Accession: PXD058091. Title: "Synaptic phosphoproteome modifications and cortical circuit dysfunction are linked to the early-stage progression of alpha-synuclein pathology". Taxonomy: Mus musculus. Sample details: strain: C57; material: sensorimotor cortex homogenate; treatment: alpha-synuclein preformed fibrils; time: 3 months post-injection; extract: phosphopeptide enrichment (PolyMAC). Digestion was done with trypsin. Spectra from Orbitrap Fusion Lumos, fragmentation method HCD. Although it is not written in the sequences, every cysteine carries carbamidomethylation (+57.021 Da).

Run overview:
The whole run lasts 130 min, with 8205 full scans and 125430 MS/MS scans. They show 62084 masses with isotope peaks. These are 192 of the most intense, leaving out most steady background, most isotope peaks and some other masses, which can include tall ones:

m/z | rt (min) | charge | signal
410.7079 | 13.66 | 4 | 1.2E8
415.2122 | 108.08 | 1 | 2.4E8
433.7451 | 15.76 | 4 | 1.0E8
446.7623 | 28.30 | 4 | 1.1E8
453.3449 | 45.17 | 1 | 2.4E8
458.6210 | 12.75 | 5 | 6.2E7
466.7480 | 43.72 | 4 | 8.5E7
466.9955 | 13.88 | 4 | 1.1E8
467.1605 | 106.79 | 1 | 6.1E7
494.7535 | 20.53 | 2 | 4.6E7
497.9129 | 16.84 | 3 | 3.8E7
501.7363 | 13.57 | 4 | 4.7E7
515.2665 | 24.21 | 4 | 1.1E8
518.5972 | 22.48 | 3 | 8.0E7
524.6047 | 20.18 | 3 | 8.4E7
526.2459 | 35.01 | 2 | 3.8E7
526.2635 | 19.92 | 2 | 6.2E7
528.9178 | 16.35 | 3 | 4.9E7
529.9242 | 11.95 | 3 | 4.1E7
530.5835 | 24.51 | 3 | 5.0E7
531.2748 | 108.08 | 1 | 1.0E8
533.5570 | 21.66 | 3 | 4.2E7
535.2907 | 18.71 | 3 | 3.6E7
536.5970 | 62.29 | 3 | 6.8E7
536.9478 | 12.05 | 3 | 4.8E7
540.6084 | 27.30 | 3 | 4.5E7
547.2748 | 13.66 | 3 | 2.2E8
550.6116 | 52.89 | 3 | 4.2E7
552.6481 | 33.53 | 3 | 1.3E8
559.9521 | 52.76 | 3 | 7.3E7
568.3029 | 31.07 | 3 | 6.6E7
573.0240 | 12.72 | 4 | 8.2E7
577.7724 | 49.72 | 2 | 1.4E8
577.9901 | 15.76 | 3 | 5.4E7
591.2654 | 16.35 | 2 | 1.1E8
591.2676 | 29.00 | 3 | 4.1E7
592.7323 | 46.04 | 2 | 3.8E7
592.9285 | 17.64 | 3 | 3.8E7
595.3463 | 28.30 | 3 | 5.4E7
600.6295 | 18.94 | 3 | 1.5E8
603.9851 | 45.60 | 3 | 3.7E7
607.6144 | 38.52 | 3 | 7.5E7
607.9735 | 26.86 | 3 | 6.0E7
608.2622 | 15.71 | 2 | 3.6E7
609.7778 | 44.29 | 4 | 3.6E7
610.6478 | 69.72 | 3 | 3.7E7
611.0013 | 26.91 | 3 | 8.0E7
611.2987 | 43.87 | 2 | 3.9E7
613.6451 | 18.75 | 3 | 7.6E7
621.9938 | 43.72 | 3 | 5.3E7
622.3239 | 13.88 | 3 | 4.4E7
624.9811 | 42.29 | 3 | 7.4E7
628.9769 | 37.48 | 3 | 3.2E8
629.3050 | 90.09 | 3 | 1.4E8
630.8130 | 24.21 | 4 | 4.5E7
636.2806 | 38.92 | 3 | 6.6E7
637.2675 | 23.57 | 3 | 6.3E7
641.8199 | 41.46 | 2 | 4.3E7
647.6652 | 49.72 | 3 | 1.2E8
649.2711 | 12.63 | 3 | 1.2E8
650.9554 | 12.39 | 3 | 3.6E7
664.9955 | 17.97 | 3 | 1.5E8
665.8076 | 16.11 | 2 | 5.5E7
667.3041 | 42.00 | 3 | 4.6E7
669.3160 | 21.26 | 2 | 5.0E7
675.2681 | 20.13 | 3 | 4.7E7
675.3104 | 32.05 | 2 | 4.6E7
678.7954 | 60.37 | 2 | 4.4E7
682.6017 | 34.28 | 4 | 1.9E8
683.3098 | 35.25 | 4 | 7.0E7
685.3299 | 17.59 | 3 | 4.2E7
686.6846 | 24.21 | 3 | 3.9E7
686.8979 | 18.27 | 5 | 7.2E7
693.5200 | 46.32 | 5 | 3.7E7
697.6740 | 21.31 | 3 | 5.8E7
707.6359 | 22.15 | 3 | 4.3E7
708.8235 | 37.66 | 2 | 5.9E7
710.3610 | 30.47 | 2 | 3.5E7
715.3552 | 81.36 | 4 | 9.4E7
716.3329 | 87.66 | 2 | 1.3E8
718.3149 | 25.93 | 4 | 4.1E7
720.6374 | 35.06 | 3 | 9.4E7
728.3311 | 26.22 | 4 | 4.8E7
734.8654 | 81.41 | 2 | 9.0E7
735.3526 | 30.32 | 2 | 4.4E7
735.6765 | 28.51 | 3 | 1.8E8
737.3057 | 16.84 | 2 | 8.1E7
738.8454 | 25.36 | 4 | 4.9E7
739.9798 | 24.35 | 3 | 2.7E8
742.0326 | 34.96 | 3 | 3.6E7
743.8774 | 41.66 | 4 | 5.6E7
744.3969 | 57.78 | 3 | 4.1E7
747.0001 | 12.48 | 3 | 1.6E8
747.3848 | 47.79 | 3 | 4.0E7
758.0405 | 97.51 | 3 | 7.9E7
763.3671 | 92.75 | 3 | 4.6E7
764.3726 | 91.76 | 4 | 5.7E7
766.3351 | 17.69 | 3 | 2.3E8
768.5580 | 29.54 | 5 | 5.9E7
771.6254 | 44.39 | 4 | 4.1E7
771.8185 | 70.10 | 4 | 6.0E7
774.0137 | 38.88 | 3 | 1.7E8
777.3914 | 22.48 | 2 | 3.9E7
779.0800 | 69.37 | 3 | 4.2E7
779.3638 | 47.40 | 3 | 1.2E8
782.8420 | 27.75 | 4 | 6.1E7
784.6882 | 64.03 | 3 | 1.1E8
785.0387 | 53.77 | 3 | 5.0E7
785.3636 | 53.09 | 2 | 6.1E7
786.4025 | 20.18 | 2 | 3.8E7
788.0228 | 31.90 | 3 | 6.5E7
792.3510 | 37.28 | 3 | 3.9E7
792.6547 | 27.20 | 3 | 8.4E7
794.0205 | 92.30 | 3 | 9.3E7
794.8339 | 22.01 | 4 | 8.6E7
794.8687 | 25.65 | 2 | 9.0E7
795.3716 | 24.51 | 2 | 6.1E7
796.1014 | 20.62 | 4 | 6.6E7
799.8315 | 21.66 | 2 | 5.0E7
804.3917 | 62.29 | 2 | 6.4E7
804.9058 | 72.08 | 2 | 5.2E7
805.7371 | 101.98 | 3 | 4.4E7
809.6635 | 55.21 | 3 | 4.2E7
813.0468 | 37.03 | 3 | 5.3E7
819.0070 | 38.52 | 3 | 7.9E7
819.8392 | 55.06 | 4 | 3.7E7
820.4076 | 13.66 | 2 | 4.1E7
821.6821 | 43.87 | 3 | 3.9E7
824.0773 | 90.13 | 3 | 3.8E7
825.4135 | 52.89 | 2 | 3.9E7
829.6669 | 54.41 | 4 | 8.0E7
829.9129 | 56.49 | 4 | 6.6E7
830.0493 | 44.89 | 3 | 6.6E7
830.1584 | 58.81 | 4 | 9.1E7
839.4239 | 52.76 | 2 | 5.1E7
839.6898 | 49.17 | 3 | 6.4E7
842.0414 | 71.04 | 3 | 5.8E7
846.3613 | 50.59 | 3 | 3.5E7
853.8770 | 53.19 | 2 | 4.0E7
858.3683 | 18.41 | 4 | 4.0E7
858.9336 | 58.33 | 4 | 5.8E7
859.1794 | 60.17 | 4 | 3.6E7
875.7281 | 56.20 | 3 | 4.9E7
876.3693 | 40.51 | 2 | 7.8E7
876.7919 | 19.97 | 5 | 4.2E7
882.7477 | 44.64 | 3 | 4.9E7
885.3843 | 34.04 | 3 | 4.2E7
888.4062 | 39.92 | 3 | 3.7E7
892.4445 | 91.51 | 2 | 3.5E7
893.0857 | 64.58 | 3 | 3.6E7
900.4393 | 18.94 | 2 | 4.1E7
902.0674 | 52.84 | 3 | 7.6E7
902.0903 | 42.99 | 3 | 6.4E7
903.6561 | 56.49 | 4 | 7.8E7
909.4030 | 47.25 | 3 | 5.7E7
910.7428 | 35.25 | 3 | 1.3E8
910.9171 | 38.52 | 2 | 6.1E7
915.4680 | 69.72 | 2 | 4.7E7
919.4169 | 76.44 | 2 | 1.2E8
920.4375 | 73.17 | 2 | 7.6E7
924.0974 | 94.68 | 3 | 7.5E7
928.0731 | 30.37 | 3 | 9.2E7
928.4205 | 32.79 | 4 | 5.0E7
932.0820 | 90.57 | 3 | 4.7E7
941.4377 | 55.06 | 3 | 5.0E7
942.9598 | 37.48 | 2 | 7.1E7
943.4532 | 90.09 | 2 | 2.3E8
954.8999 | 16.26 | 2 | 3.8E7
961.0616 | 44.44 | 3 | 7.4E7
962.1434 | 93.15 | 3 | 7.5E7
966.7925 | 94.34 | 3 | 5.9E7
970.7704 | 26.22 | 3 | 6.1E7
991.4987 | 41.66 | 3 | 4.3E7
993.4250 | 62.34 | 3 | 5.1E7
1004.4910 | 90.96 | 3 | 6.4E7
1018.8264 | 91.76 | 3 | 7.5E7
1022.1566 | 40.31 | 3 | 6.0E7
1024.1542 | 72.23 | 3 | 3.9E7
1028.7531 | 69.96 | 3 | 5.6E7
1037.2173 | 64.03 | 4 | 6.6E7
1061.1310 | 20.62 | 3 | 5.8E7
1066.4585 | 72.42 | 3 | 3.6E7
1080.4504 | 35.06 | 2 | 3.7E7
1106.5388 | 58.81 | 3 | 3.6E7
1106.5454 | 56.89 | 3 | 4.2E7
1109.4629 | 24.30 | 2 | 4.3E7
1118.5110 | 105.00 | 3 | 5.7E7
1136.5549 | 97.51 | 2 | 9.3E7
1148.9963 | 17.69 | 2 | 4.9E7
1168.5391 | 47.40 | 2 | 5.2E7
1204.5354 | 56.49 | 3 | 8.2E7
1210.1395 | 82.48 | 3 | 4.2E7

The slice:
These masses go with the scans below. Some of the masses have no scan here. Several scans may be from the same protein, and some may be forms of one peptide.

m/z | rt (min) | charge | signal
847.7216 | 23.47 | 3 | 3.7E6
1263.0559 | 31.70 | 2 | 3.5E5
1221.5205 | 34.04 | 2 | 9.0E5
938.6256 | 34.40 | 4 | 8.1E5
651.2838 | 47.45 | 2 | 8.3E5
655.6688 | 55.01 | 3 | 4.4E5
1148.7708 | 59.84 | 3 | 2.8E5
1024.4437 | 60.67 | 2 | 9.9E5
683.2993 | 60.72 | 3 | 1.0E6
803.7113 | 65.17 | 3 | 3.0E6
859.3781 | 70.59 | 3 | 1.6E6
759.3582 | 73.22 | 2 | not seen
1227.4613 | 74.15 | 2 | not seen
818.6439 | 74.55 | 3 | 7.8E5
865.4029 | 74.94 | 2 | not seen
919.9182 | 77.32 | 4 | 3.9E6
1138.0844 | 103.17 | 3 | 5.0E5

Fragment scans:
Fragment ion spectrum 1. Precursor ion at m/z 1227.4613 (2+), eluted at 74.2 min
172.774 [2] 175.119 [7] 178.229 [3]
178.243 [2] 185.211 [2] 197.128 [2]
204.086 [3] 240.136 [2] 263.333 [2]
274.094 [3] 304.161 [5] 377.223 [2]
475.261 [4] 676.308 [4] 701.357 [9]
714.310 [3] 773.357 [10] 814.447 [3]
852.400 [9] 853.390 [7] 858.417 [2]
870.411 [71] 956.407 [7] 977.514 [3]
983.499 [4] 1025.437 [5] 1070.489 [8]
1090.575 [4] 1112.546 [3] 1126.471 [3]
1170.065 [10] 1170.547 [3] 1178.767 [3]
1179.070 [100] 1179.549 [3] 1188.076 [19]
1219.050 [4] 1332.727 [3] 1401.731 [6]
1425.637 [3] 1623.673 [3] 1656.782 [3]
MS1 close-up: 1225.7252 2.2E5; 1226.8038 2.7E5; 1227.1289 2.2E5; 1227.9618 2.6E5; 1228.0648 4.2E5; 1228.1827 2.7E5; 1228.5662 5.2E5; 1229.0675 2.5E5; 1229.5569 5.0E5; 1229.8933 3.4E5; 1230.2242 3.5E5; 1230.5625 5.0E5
Peptide: YAGLDDT(ph)DS(ph)EDELPPGWEER (probable)
What each peak is:
175.119	y_1
304.161	y_2
676.308	y_5
773.357	y_6
852.400	y_7-H2O
853.390	y_7-NH3
870.411	y_7
983.499	y_8
1112.546	y_9
1425.637	y_12-H3PO4

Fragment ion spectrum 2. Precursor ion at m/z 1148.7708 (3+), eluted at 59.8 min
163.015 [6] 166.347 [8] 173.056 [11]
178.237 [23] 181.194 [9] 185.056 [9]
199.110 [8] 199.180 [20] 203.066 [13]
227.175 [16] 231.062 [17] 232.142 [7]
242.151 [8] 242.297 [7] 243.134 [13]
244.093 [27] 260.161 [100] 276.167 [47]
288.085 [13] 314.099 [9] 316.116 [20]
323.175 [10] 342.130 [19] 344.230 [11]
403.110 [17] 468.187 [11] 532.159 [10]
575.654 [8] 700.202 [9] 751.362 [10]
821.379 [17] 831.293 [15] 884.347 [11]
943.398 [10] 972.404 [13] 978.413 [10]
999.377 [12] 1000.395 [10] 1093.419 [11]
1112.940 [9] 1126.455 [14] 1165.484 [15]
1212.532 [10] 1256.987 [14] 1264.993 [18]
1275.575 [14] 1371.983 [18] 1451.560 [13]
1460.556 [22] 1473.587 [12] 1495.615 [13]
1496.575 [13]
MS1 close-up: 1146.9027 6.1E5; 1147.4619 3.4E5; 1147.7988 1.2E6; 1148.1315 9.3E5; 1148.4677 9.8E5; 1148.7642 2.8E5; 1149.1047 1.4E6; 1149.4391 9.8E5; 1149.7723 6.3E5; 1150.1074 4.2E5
Peptide: DDGDEEGLLTHS(ph)EEELEHS(ph)QDTDAEDGALQ (unlikely); else DDGDEEGLLTHS(ph)EEELEHSQDT(ph)DAEDGALQ (unlikely); else DDGDEEGLLT(ph)HSEEELEHS(ph)QDTDAEDGALQ (unlikely); else DDGDEEGLLT(ph)HS(ph)EEELEHSQDTDAEDGALQ (unlikely)
The site of the modification is ambiguous.
What each peak is, taking the likeliest candidate:
203.066	a_2
231.062	b_2
242.151	y_2-H2O
243.134	y_2-NH3
244.093	internal-DGA
260.161	y_2
288.085	b_3
316.116	internal-EEG
403.110	b_4
532.159	b_5
700.202	b_7-H2O
831.293	b_8
1264.993	b_22-H3PO4(2+)

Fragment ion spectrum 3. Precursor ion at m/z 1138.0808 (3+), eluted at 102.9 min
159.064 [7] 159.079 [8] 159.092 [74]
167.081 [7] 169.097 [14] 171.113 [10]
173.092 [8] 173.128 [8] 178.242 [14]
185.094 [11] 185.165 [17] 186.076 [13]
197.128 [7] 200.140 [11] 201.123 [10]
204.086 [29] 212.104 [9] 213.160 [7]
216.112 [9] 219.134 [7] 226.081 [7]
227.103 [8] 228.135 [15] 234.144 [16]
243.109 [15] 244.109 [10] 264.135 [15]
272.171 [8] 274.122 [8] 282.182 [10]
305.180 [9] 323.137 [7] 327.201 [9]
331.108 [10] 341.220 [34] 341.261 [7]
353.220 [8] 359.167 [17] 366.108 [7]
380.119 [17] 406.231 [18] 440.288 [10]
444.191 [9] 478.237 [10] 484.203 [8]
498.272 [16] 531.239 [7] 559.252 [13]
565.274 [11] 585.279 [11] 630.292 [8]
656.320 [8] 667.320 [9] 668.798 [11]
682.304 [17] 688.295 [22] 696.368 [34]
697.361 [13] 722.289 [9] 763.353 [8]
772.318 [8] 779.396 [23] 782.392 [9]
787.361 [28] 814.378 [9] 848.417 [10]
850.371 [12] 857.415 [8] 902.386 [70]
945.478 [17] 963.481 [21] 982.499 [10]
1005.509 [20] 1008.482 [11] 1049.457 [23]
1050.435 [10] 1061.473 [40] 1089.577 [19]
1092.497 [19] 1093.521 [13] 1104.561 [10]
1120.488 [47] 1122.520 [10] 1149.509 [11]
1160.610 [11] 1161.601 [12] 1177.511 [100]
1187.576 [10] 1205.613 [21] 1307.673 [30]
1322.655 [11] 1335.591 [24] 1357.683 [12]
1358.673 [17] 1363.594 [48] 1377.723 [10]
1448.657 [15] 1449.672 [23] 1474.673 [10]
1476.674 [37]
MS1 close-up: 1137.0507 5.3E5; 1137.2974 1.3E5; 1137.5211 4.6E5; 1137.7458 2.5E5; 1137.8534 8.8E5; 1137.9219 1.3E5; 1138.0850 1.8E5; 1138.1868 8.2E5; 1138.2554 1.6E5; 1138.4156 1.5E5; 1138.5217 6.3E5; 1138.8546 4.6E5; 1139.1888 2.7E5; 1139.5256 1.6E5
Peptide: no reliable match

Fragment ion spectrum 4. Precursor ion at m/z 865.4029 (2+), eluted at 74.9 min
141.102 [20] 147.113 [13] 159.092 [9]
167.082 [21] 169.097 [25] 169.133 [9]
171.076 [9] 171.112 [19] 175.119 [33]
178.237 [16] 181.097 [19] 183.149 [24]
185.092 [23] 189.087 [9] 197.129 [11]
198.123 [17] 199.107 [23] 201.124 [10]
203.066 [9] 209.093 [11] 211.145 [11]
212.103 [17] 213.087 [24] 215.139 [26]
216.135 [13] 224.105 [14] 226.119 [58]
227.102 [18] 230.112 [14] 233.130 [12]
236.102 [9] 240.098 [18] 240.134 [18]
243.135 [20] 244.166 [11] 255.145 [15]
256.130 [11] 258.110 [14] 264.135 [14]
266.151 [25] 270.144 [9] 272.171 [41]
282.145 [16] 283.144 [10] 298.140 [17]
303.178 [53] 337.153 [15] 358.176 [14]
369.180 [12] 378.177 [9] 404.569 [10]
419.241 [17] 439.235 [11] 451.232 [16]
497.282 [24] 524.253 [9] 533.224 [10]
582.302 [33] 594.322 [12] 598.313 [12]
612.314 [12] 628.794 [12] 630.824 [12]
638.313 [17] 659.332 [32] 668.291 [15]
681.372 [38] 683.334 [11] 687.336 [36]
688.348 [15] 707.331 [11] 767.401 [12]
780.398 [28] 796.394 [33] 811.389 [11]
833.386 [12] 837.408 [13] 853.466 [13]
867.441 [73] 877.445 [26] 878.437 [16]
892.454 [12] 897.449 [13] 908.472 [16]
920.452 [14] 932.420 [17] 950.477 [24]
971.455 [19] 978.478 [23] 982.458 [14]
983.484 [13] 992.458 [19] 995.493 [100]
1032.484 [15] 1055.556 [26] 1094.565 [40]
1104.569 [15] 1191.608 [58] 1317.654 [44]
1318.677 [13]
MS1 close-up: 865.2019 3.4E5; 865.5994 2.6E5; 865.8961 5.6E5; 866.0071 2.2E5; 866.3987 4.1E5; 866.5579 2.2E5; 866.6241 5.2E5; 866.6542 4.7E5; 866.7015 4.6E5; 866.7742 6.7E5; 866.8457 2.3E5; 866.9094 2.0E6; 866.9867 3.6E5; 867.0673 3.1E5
Peptide: NSLGS(ph)PVQADVYFPR (confident)
What each peak is:
175.119	y_1
255.145	y_2-NH3
272.171	y_2
298.140	b_3-NH3
419.241	y_3
582.302	y_4
630.824	y_11-H3PO4(2+)
659.332	y_12-H3PO4(2+)
681.372	y_5
796.394	y_6
867.441	y_7
978.478	y_8-NH3
995.493	y_8
1094.565	y_9
1191.608	y_10
1317.654	y_12-H3PO4

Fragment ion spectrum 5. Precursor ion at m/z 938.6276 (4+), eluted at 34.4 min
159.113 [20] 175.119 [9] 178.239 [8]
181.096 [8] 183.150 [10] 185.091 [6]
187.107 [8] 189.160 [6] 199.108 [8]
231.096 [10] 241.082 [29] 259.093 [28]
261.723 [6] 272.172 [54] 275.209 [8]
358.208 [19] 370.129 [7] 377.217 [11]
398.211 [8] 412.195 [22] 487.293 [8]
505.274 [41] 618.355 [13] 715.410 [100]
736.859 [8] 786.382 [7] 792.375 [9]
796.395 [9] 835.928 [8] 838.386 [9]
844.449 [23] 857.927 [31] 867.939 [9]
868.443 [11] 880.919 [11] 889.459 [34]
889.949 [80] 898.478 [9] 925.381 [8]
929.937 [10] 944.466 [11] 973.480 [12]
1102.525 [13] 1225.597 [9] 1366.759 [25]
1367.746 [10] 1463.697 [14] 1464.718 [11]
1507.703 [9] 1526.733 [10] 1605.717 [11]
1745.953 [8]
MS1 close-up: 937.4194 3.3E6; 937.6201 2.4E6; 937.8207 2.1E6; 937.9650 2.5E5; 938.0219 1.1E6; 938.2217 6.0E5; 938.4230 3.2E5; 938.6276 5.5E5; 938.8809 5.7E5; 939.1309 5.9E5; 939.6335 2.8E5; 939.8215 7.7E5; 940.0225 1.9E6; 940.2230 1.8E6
Peptide: SVS(ph)ETSEDKKDEESDEEEEEEEEEEPLGATTR (unlikely); else SVSETS(ph)EDKKDEESDEEEEEEEEEEPLGATTR (unlikely); else SVSETSEDKKDEES(ph)DEEEEEEEEEEPLGATTR (unlikely); else SVSET(ph)SEDKKDEESDEEEEEEEEEEPLGATTR (unlikely)
The site of the modification is ambiguous.
What each peak is, taking the likeliest candidate:
159.113	a_2
175.119	y_1
187.107	b_2
358.208	y_7(2+)
377.217	y_3
505.274	y_5
618.355	y_6
715.410	y_7
844.449	y_8
973.480	y_9
1102.525	y_10

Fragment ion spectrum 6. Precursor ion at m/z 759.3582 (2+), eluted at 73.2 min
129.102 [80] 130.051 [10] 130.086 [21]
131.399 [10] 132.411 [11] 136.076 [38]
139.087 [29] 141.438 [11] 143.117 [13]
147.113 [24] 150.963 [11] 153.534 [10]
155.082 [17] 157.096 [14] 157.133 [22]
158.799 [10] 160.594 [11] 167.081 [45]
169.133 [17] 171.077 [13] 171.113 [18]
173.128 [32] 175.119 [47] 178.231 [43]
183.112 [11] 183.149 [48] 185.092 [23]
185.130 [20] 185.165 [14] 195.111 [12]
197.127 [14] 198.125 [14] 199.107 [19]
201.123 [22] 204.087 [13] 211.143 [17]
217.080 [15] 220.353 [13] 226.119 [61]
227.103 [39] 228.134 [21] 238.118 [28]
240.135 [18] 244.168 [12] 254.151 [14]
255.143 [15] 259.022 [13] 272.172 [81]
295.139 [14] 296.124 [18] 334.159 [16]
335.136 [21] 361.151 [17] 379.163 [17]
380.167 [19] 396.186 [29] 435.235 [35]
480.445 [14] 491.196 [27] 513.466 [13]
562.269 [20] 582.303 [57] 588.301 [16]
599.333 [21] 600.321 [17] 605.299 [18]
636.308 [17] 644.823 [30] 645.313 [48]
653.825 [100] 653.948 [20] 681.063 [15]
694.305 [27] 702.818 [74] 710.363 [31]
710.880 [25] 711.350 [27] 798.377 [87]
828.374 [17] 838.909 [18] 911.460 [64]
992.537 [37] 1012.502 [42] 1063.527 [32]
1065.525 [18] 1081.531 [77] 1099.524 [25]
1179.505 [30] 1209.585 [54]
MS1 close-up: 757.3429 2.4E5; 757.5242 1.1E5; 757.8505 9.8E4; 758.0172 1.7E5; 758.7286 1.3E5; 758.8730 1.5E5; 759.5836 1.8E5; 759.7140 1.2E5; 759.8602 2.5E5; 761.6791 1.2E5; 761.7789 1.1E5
Peptide: IPQS(ph)TLSEFYPR (confident)
What each peak is:
136.076	imm Y
173.128	internal-LS-CO
175.119	y_1
183.112	internal-LS-H2O
183.149	a_2
198.125	internal-PQ-CO
201.123	internal-LS
211.143	b_2
217.080	internal-SE
226.119	internal-PQ
255.143	y_2-NH3
272.172	y_2
435.235	y_3
582.303	y_4
605.299	y_10-H3PO4(2+)
653.825	y_11-H3PO4(2+)
694.305	y_11-NH3(2+)
702.818	y_11(2+)
710.363	precursor-H3PO4(2+)
711.350	y_5
798.377	y_6
911.460	y_7
1012.502	y_8
1081.531	y_9-H3PO4
1179.505	y_9
1209.585	y_10-H3PO4

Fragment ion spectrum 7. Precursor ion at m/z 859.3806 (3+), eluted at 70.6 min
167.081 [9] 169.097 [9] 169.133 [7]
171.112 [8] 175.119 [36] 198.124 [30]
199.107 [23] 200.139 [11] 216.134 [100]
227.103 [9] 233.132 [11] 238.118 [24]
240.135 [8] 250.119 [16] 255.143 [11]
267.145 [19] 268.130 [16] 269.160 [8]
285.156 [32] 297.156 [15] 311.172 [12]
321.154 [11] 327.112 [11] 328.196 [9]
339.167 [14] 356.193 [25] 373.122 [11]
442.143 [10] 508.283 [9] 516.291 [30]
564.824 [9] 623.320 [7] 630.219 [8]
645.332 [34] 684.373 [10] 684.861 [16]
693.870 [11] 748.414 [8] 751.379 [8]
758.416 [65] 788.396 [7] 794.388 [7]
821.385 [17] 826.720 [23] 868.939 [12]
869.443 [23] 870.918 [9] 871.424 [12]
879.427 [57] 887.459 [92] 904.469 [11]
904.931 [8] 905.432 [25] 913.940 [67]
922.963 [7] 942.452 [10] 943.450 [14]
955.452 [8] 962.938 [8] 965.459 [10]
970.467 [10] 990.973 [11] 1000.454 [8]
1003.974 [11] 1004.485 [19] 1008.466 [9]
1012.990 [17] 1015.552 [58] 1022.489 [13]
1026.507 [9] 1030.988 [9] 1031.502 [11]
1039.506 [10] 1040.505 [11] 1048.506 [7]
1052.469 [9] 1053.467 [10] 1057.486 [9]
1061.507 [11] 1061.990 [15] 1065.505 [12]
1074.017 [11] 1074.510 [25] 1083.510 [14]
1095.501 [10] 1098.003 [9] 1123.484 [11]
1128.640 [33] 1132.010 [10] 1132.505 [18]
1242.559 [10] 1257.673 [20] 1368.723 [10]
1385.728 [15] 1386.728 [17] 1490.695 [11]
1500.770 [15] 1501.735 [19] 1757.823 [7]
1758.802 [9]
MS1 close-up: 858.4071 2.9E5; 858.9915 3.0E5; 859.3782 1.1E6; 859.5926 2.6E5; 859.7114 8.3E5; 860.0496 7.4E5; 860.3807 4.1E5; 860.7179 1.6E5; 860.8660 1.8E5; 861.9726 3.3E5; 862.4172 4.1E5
Peptide: SKS(ph)APTS(ph)PCDQELKELENNIR (confident)
What each peak is:
169.097	internal-AP
175.119	y_1
198.124	b_2-H2O
199.107	b_2-NH3
216.134	b_2
285.156	b_3-H3PO4
356.193	b_4-H3PO4
508.283	y_8(2+)
516.291	y_4
564.824	y_9(2+)
630.219	internal-PCDQE
645.332	y_5
684.373	y_11-H2O(2+)
684.861	y_11-NH3(2+)
758.416	y_6
826.720	precursor-H3PO4(3+)
869.443	y_7-H2O
870.918	y_14-NH3(2+)
871.424	y_14-NH3(2+) iso1
879.427	y_14(2+)
887.459	y_7
913.940	y_15-H3PO4(2+)
962.938	y_15(2+)
1012.990	y_17-H3PO4(2+)
1015.552	y_8
1048.506	y_18-H3PO4(2+)
1053.467	y_17-NH3(2+)
1061.990	y_17(2+)
1128.640	y_9
1132.010	y_19-H3PO4(2+)
1132.505	y_19-H3PO4(2+) iso1
1257.673	y_10
1368.723	y_11-NH3
1385.728	y_11
1386.728	y_11 iso1
1500.770	y_12

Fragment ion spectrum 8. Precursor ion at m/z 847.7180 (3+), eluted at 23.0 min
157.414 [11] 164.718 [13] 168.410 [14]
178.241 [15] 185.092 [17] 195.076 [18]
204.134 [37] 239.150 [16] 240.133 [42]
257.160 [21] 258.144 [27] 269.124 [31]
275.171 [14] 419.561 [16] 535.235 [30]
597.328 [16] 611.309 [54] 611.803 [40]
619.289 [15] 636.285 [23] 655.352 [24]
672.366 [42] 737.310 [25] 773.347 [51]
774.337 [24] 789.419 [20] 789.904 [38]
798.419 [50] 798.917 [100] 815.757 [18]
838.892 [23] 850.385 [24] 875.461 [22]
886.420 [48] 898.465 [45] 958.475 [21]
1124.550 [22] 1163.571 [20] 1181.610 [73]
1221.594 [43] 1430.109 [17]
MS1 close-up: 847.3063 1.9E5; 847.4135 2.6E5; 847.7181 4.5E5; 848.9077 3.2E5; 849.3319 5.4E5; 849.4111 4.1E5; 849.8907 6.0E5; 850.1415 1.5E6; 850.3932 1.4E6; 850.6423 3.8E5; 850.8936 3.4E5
Peptide: unidentified

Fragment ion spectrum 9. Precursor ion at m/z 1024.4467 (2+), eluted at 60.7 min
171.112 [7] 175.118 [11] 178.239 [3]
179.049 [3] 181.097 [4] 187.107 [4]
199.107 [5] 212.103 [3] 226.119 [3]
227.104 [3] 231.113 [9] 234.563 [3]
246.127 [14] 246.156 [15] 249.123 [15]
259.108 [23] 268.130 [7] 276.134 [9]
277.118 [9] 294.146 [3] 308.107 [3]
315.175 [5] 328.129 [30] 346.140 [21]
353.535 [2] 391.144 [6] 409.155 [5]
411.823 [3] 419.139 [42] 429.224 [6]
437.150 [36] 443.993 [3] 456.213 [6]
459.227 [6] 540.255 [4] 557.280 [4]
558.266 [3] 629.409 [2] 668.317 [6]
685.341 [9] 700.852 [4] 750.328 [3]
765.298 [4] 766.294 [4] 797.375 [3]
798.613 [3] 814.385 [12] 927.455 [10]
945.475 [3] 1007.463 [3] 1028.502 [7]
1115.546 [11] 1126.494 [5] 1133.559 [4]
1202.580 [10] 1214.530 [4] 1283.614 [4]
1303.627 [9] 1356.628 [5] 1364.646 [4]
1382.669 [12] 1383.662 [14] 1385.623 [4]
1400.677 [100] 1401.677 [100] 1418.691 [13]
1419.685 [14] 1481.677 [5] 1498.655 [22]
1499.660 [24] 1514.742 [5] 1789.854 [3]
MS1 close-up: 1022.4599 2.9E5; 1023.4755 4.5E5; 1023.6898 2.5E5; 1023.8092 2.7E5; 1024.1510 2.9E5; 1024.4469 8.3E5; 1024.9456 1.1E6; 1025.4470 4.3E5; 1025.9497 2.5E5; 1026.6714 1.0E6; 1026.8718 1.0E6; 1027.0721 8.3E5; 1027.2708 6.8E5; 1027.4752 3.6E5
Peptide: EFCIPTSSTIEQQNS(ph)AR (confident)
What each peak is:
171.112	internal-PT-CO
175.118	y_1
181.097	internal-PT-H2O
199.107	internal-PT
246.156	y_2
249.123	a_2
259.108	b_2-H2O
277.118	b_2
308.107	internal-FC
315.175	y_3-H3PO4
409.155	a_3
419.139	b_3-H2O
429.224	y_4-H3PO4
437.150	b_3
557.280	y_5-H3PO4
685.341	y_6-H3PO4
765.298	y_6-H2O
766.294	y_6-NH3
797.375	y_14-H2O(2+)
814.385	y_7-H3PO4
1115.546	y_10-H3PO4
1126.494	y_9
1202.580	y_11-H3PO4
1303.627	y_12-H3PO4
1400.677	y_13-H3PO4
1401.677	y_13-H3PO4 iso1
1498.655	y_13
1499.660	y_13 iso1

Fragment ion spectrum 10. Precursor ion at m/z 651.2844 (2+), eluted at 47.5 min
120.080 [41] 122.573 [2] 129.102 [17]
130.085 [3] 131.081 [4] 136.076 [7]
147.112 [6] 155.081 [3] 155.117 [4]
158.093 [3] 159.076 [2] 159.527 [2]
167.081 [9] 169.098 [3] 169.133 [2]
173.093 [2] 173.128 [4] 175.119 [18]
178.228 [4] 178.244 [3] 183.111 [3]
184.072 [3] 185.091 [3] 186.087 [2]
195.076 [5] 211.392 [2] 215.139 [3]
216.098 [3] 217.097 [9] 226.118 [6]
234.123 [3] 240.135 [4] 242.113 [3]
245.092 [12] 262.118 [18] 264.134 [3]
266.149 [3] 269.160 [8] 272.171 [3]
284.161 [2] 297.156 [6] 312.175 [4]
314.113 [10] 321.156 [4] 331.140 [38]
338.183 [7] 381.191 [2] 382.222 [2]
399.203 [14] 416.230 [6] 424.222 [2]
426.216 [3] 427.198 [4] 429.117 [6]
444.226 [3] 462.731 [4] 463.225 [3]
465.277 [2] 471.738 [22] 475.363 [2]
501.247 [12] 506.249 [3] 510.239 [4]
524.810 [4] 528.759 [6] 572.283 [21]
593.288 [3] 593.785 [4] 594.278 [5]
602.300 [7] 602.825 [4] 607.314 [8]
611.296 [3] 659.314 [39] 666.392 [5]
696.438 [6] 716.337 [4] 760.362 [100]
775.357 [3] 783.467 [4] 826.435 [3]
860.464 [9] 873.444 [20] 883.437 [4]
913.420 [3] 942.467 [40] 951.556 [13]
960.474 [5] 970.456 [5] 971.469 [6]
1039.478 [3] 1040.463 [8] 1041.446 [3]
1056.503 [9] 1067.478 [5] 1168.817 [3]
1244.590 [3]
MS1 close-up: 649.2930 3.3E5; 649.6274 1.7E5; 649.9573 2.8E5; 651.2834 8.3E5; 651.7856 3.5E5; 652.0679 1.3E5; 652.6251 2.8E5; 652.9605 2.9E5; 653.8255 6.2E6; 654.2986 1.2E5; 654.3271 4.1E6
Peptide: FNS(ph)ITSAYYR (confident)
What each peak is:
120.080	imm F
131.081	internal-SA-CO
136.076	imm Y
158.093	y_1-NH3
159.076	internal-SA
175.119	y_1
215.139	internal-IT
234.123	a_2
245.092	b_2-NH3
262.118	b_2
321.156	y_2-NH3
331.140	b_3-H3PO4
338.183	y_2
429.117	b_3
444.226	b_4-H3PO4
471.738	y_8-H3PO4(2+)
501.247	y_3
528.759	y_9-H3PO4(2+)
572.283	y_4
659.314	y_5
760.362	y_6
873.444	y_7
942.467	y_8-H3PO4
1056.503	y_9-H3PO4

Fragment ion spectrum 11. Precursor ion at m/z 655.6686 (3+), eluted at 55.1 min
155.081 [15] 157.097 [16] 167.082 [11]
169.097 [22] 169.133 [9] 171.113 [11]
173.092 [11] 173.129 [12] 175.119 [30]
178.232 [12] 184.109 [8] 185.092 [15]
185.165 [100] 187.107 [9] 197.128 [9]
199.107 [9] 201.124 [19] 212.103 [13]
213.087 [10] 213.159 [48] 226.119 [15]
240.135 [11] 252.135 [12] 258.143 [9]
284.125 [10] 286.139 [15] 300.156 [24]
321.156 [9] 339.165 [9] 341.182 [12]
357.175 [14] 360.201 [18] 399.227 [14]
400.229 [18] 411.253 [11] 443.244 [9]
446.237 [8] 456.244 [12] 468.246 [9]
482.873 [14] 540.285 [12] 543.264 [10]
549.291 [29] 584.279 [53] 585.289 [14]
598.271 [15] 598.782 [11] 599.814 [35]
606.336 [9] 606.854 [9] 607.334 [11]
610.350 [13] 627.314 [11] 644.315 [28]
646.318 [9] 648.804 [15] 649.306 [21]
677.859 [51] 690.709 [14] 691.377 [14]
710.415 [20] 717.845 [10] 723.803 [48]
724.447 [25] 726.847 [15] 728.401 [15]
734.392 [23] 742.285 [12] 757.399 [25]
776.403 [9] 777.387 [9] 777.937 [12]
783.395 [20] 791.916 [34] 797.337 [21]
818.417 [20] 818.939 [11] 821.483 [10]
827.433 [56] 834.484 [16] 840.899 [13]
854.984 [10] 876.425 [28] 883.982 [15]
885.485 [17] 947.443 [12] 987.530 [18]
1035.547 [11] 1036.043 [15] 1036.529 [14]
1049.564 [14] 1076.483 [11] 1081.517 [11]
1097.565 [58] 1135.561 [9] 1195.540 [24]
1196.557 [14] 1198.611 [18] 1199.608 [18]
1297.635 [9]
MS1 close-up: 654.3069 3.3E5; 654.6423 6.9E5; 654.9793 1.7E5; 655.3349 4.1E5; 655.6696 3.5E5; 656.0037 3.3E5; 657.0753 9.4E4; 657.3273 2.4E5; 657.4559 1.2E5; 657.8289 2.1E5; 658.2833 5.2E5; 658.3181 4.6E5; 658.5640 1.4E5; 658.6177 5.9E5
Peptide: VLADLGVTPDKITNS(ph)GQR as its M+1 isotope (probable); else VLADLGVTPDKIT(ph)NSGQR as its M+1 isotope (unlikely)
The site of the modification is ambiguous.
What each peak is, taking the likeliest candidate:
157.097	internal-GV
171.113	internal-LG
173.129	internal-VT-CO
175.119	y_1
185.092	internal-PD-CO
185.165	a_2
199.107	internal-TP
201.124	internal-VT
213.087	internal-PD
213.159	b_2
240.135	internal-GVT-H2O
258.143	internal-GVT
286.139	internal-DLG
300.156	internal-LAD
341.182	internal-PDK
357.175	internal-ADLG
360.201	y_3
399.227	b_4
443.244	y_8-H3PO4(2+)
543.264	y_5-H3PO4
549.291	y_10-H3PO4(2+)
598.271	y_10(2+)
599.814	y_11-H3PO4(2+)
644.315	y_6-H3PO4
648.804	y_11(2+)
649.306	y_11(2+) iso1
677.859	y_13-H3PO4(2+)
717.845	y_13-H2O(2+)
726.847	y_13(2+)
734.392	y_14-H3PO4(2+)
742.285	y_6
757.399	y_7-H3PO4
783.395	y_14(2+)
791.916	y_15-H3PO4(2+)
827.433	y_16-H3PO4(2+)
840.899	y_15(2+)
876.425	y_16(2+)
883.982	y_17-H3PO4(2+)
885.485	y_8-H3PO4
1097.565	y_10-H3PO4
1195.540	y_10
1198.611	y_11-H3PO4
1199.608	y_11-H3PO4 iso1

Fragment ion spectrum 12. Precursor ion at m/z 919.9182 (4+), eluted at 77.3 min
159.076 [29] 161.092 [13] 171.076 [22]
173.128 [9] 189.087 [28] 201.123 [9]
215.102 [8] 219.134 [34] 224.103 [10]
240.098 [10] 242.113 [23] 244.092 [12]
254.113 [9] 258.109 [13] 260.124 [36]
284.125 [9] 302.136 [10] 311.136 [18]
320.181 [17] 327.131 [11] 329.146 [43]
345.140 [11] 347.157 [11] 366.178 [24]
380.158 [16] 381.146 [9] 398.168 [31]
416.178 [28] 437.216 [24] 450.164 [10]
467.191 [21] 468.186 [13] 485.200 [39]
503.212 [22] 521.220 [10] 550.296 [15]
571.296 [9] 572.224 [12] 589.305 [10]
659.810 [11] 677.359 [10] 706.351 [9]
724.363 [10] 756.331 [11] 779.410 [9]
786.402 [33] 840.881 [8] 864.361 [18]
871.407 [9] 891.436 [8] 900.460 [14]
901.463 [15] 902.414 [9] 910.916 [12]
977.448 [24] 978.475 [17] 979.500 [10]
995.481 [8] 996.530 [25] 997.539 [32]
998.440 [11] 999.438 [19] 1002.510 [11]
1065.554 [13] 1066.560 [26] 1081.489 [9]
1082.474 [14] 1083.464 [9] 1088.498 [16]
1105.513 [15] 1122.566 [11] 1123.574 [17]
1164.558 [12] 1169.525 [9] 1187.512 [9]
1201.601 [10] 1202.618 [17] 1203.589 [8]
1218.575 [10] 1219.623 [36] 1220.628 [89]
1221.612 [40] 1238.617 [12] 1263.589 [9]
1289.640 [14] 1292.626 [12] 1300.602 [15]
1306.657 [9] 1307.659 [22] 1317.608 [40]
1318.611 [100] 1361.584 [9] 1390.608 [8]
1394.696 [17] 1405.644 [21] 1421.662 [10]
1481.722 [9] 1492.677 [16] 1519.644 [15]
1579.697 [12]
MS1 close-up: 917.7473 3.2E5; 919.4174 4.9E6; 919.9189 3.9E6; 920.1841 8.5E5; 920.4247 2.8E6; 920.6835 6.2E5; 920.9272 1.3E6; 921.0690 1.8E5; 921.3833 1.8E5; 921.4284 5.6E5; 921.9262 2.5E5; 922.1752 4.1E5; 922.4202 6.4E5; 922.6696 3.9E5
Peptide: unidentified

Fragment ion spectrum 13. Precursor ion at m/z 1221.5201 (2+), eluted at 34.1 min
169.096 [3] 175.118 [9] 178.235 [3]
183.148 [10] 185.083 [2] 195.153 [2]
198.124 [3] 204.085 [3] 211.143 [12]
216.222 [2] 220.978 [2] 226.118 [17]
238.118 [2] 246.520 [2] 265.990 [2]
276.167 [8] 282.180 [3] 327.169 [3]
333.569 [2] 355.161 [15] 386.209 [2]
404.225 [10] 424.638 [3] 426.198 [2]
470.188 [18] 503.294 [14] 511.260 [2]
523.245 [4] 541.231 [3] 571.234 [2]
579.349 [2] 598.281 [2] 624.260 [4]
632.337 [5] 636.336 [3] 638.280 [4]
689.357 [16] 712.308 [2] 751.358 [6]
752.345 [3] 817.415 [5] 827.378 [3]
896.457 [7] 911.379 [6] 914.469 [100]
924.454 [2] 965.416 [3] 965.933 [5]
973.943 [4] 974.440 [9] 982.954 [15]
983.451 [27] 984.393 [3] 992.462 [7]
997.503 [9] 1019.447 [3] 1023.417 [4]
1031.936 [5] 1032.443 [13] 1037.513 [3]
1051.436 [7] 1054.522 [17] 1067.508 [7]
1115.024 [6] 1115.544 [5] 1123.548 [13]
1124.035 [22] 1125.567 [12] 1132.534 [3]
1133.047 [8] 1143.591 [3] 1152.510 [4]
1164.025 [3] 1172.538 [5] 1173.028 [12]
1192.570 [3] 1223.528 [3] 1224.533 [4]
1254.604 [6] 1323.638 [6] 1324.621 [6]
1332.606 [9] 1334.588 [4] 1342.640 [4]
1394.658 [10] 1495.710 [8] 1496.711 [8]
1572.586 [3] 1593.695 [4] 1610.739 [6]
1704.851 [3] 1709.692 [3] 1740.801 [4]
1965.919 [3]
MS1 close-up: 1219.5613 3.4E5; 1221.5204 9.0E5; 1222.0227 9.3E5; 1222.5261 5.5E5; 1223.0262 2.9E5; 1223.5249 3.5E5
Peptide: LPAPQEDTAS(ph)EAGT(ph)PQGEVQTR (possible); else LPAPQEDT(ph)ASEAGT(ph)PQGEVQTR (unlikely)
The site of the modification is ambiguous.
What each peak is, taking the likeliest candidate:
169.096	internal-PA
175.118	y_1
183.148	a_2
198.124	internal-PQ-CO
211.143	b_2
226.118	internal-PQ
276.167	y_2
282.180	b_3
355.161	internal-PQE
386.209	y_3-H2O
404.225	y_3
426.198	internal-APQE
470.188	internal-PQED
503.294	y_4
571.234	internal-PQEDT
632.337	y_5
636.336	b_6
638.280	internal-PAPQED
689.357	y_6
751.358	b_7
817.415	y_7
896.457	y_8-H2O
914.469	y_8
992.462	b_10-H3PO4
997.503	y_9-H3PO4
1031.936	y_19-H3PO4(2+)
1054.522	y_10-H3PO4
1125.567	y_11-H3PO4
1152.510	y_10
1172.538	precursor-H3PO4(2+)
1223.528	y_11
1224.533	y_11 iso1
1254.604	y_12-H3PO4
1334.588	y_12-H2O
1572.586	y_14-H2O
1593.695	y_15-H3PO4

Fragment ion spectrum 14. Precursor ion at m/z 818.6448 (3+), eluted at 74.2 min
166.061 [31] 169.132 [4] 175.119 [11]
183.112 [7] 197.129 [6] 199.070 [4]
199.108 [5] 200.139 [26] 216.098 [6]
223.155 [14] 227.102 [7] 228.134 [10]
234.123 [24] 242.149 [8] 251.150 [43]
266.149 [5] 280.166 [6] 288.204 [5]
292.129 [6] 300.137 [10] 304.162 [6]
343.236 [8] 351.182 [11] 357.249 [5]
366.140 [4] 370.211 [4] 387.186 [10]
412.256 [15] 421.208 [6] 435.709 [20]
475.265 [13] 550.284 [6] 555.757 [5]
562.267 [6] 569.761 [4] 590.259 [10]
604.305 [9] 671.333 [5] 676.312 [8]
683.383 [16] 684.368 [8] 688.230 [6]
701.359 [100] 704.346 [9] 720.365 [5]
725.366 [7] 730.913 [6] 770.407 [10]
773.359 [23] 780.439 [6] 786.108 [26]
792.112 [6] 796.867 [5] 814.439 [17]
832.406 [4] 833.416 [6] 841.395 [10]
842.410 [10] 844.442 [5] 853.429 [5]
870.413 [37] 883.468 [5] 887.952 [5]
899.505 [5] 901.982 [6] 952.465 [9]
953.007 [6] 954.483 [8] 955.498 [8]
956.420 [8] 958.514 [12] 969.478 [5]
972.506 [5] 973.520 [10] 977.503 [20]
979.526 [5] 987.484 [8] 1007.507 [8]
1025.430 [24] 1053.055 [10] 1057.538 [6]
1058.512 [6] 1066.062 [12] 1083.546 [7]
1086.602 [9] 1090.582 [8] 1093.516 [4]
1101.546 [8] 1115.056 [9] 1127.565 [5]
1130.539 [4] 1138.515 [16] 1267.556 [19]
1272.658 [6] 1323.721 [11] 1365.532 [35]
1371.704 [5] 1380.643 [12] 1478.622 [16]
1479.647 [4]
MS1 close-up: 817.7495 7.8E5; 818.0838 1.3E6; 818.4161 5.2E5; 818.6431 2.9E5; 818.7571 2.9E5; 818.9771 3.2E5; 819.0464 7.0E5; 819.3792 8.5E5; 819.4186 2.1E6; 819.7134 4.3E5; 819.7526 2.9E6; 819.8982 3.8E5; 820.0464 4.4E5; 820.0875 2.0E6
Same neutral mass as scan 1, at another charge and at about the same time. Shared peaks include that scan's y_1, y_2, y_5, y_6 and y_7.
Peptide: YAGLDDT(ph)DS(ph)EDELPPGWEER (probable)
What each peak is:
175.119	y_1
292.129	b_3
304.162	y_2
387.186	y_6(2+)
435.709	y_7(2+)
676.312	y_5
773.359	y_6
870.413	y_7

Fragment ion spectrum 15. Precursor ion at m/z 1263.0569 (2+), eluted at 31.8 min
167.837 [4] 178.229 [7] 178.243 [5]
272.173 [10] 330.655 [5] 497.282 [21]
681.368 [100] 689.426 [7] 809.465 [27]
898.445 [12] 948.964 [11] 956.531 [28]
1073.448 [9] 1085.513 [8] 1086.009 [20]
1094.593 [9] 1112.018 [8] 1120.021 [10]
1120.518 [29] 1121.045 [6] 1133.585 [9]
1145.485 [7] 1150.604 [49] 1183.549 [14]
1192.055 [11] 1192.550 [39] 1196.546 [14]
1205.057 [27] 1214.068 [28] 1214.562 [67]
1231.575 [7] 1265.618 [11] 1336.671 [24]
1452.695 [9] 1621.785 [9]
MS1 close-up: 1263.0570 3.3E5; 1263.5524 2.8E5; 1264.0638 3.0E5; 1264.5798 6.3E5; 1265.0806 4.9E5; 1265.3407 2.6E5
Peptide: STS(ph)SGETSSGLDADGHFKPSPQPR (likely); else STSS(ph)GETSSGLDADGHFKPSPQPR (unlikely); else S(ph)TSSGETSSGLDADGHFKPSPQPR (unlikely)
The site of the modification is ambiguous.
What each peak is, taking the likeliest candidate:
272.173	y_2
497.282	y_4
681.368	y_6
809.465	y_7
898.445	y_17(2+)
948.964	y_18(2+)
956.531	y_8
1085.513	y_21(2+)
1086.009	y_21(2+) iso1
1120.021	y_22-H3PO4(2+)
1133.585	y_10-NH3
1150.604	y_10
1214.068	precursor-H3PO4(2+)
1214.562	precursor-H3PO4(2+) iso1
1265.618	y_11
1336.671	y_12
1621.785	y_15

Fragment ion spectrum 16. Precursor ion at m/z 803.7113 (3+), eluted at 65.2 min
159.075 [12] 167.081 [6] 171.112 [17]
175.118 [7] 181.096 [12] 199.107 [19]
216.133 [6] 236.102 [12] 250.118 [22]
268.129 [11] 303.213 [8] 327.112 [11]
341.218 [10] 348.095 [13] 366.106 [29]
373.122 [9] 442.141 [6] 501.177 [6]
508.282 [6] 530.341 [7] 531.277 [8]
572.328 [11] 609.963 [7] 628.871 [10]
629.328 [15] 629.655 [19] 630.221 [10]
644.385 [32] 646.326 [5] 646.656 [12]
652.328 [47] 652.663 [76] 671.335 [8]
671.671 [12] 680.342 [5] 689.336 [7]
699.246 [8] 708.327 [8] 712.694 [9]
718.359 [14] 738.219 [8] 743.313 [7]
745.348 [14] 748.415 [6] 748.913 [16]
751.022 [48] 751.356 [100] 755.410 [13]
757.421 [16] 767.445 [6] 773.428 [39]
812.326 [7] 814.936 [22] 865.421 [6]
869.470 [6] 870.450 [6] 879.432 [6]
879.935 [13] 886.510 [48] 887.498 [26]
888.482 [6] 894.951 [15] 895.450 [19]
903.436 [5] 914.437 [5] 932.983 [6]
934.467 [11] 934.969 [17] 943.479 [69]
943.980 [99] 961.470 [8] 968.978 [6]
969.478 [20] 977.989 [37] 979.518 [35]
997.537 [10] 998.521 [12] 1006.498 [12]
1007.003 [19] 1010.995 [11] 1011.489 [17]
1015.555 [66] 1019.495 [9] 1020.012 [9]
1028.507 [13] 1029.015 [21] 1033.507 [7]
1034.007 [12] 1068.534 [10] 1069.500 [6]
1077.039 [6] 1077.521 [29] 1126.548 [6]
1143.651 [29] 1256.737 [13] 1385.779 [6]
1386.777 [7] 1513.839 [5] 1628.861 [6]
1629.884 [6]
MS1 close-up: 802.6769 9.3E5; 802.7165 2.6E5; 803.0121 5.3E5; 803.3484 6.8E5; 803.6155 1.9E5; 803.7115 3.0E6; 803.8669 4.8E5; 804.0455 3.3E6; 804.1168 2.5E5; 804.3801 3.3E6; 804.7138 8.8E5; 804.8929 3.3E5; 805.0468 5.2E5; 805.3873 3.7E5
Peptide: SAPTS(ph)PCDQELKELENNIRK (confident)
What each peak is:
159.075	b_2
303.213	y_2
348.095	internal-PTS(ph)-H2O
366.106	internal-PTS(ph)
501.177	internal-PCDQ
508.282	y_8(2+)
530.341	y_4
572.328	y_9(2+)
628.871	y_10(2+)
630.221	internal-PCDQE
644.385	y_5
738.219	internal-PTS(ph)PCD
748.415	y_12-H2O(2+)
748.913	y_12-NH3(2+)
751.022	y_18(3+)
751.356	y_18(3+) iso1
755.410	y_6-H2O
757.421	y_12(2+)
773.428	y_6
814.936	y_13(2+)
886.510	y_7
894.951	y_14(2+)
895.450	y_14(2+) iso1
934.467	y_15-H2O(2+)
934.969	y_15-NH3(2+)
943.479	y_15(2+)
943.980	y_15(2+) iso1
977.989	y_16-H3PO4(2+)
997.537	y_8-H2O
998.521	y_8-NH3
1015.555	y_8
1028.507	y_17-H3PO4(2+)
1029.015	y_17-H3PO4(2+) iso1
1077.039	y_18-H3PO4(2+)
1143.651	y_9
1256.737	y_10
1385.779	y_11
1386.777	y_11 iso1
1513.839	y_12
1628.861	y_13

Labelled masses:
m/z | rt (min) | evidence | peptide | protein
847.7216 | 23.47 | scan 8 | no label | -
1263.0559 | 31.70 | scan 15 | STS(ph)SGETSSGLDADGHFKPSPQPR (site uncertain) | Map9
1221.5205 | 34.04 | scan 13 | LPAPQEDTAS(ph)EAGT(ph)PQGEVQTR (site uncertain) | Raly
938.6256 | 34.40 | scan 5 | SVS(ph)ETSEDKKDEESDEEEEEEEEEEPLGATTR (site uncertain) | Bod1l
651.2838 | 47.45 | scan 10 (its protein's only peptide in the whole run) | FNS(ph)ITSAYYR | Rab12 (rests on one peptide)
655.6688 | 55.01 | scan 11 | VLADLGVTPDKITNS(ph)GQR as its M+1 isotope (site uncertain) | Prkce
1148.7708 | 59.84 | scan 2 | DDGDEEGLLTHS(ph)EEELEHS(ph)QDTDAEDGALQ (only a guess) | Raly, if the peptide is right
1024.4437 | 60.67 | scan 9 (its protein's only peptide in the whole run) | EFCIPTSSTIEQQNS(ph)AR | Oprm1 (rests on one peptide)
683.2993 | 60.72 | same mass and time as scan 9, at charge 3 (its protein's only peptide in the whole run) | EFCIPTSSTIEQQNS(ph)AR | Oprm1 (rests on one peptide)
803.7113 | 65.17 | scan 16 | SAPTS(ph)PCDQELKELENNIRK | Prkce
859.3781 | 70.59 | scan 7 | SKS(ph)APTS(ph)PCDQELKELENNIR | Prkce
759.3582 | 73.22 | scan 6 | IPQS(ph)TLSEFYPR | Atp6v1b2
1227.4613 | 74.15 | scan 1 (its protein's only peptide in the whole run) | YAGLDDT(ph)DS(ph)EDELPPGWEER | Wwox (rests on one peptide)
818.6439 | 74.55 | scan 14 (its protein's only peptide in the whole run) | YAGLDDT(ph)DS(ph)EDELPPGWEER | Wwox (rests on one peptide)
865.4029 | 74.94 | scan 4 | NSLGS(ph)PVQADVYFPR | Lgalsl
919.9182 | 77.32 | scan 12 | no label | -
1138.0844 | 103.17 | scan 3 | no label | -

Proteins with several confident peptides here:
- Scans 7, 11 and 16: 3 peptides of Protein kinase C epsilon type (Prkce, P16054). These scans cover residues 302-319 and 344-365 of its 737 residues.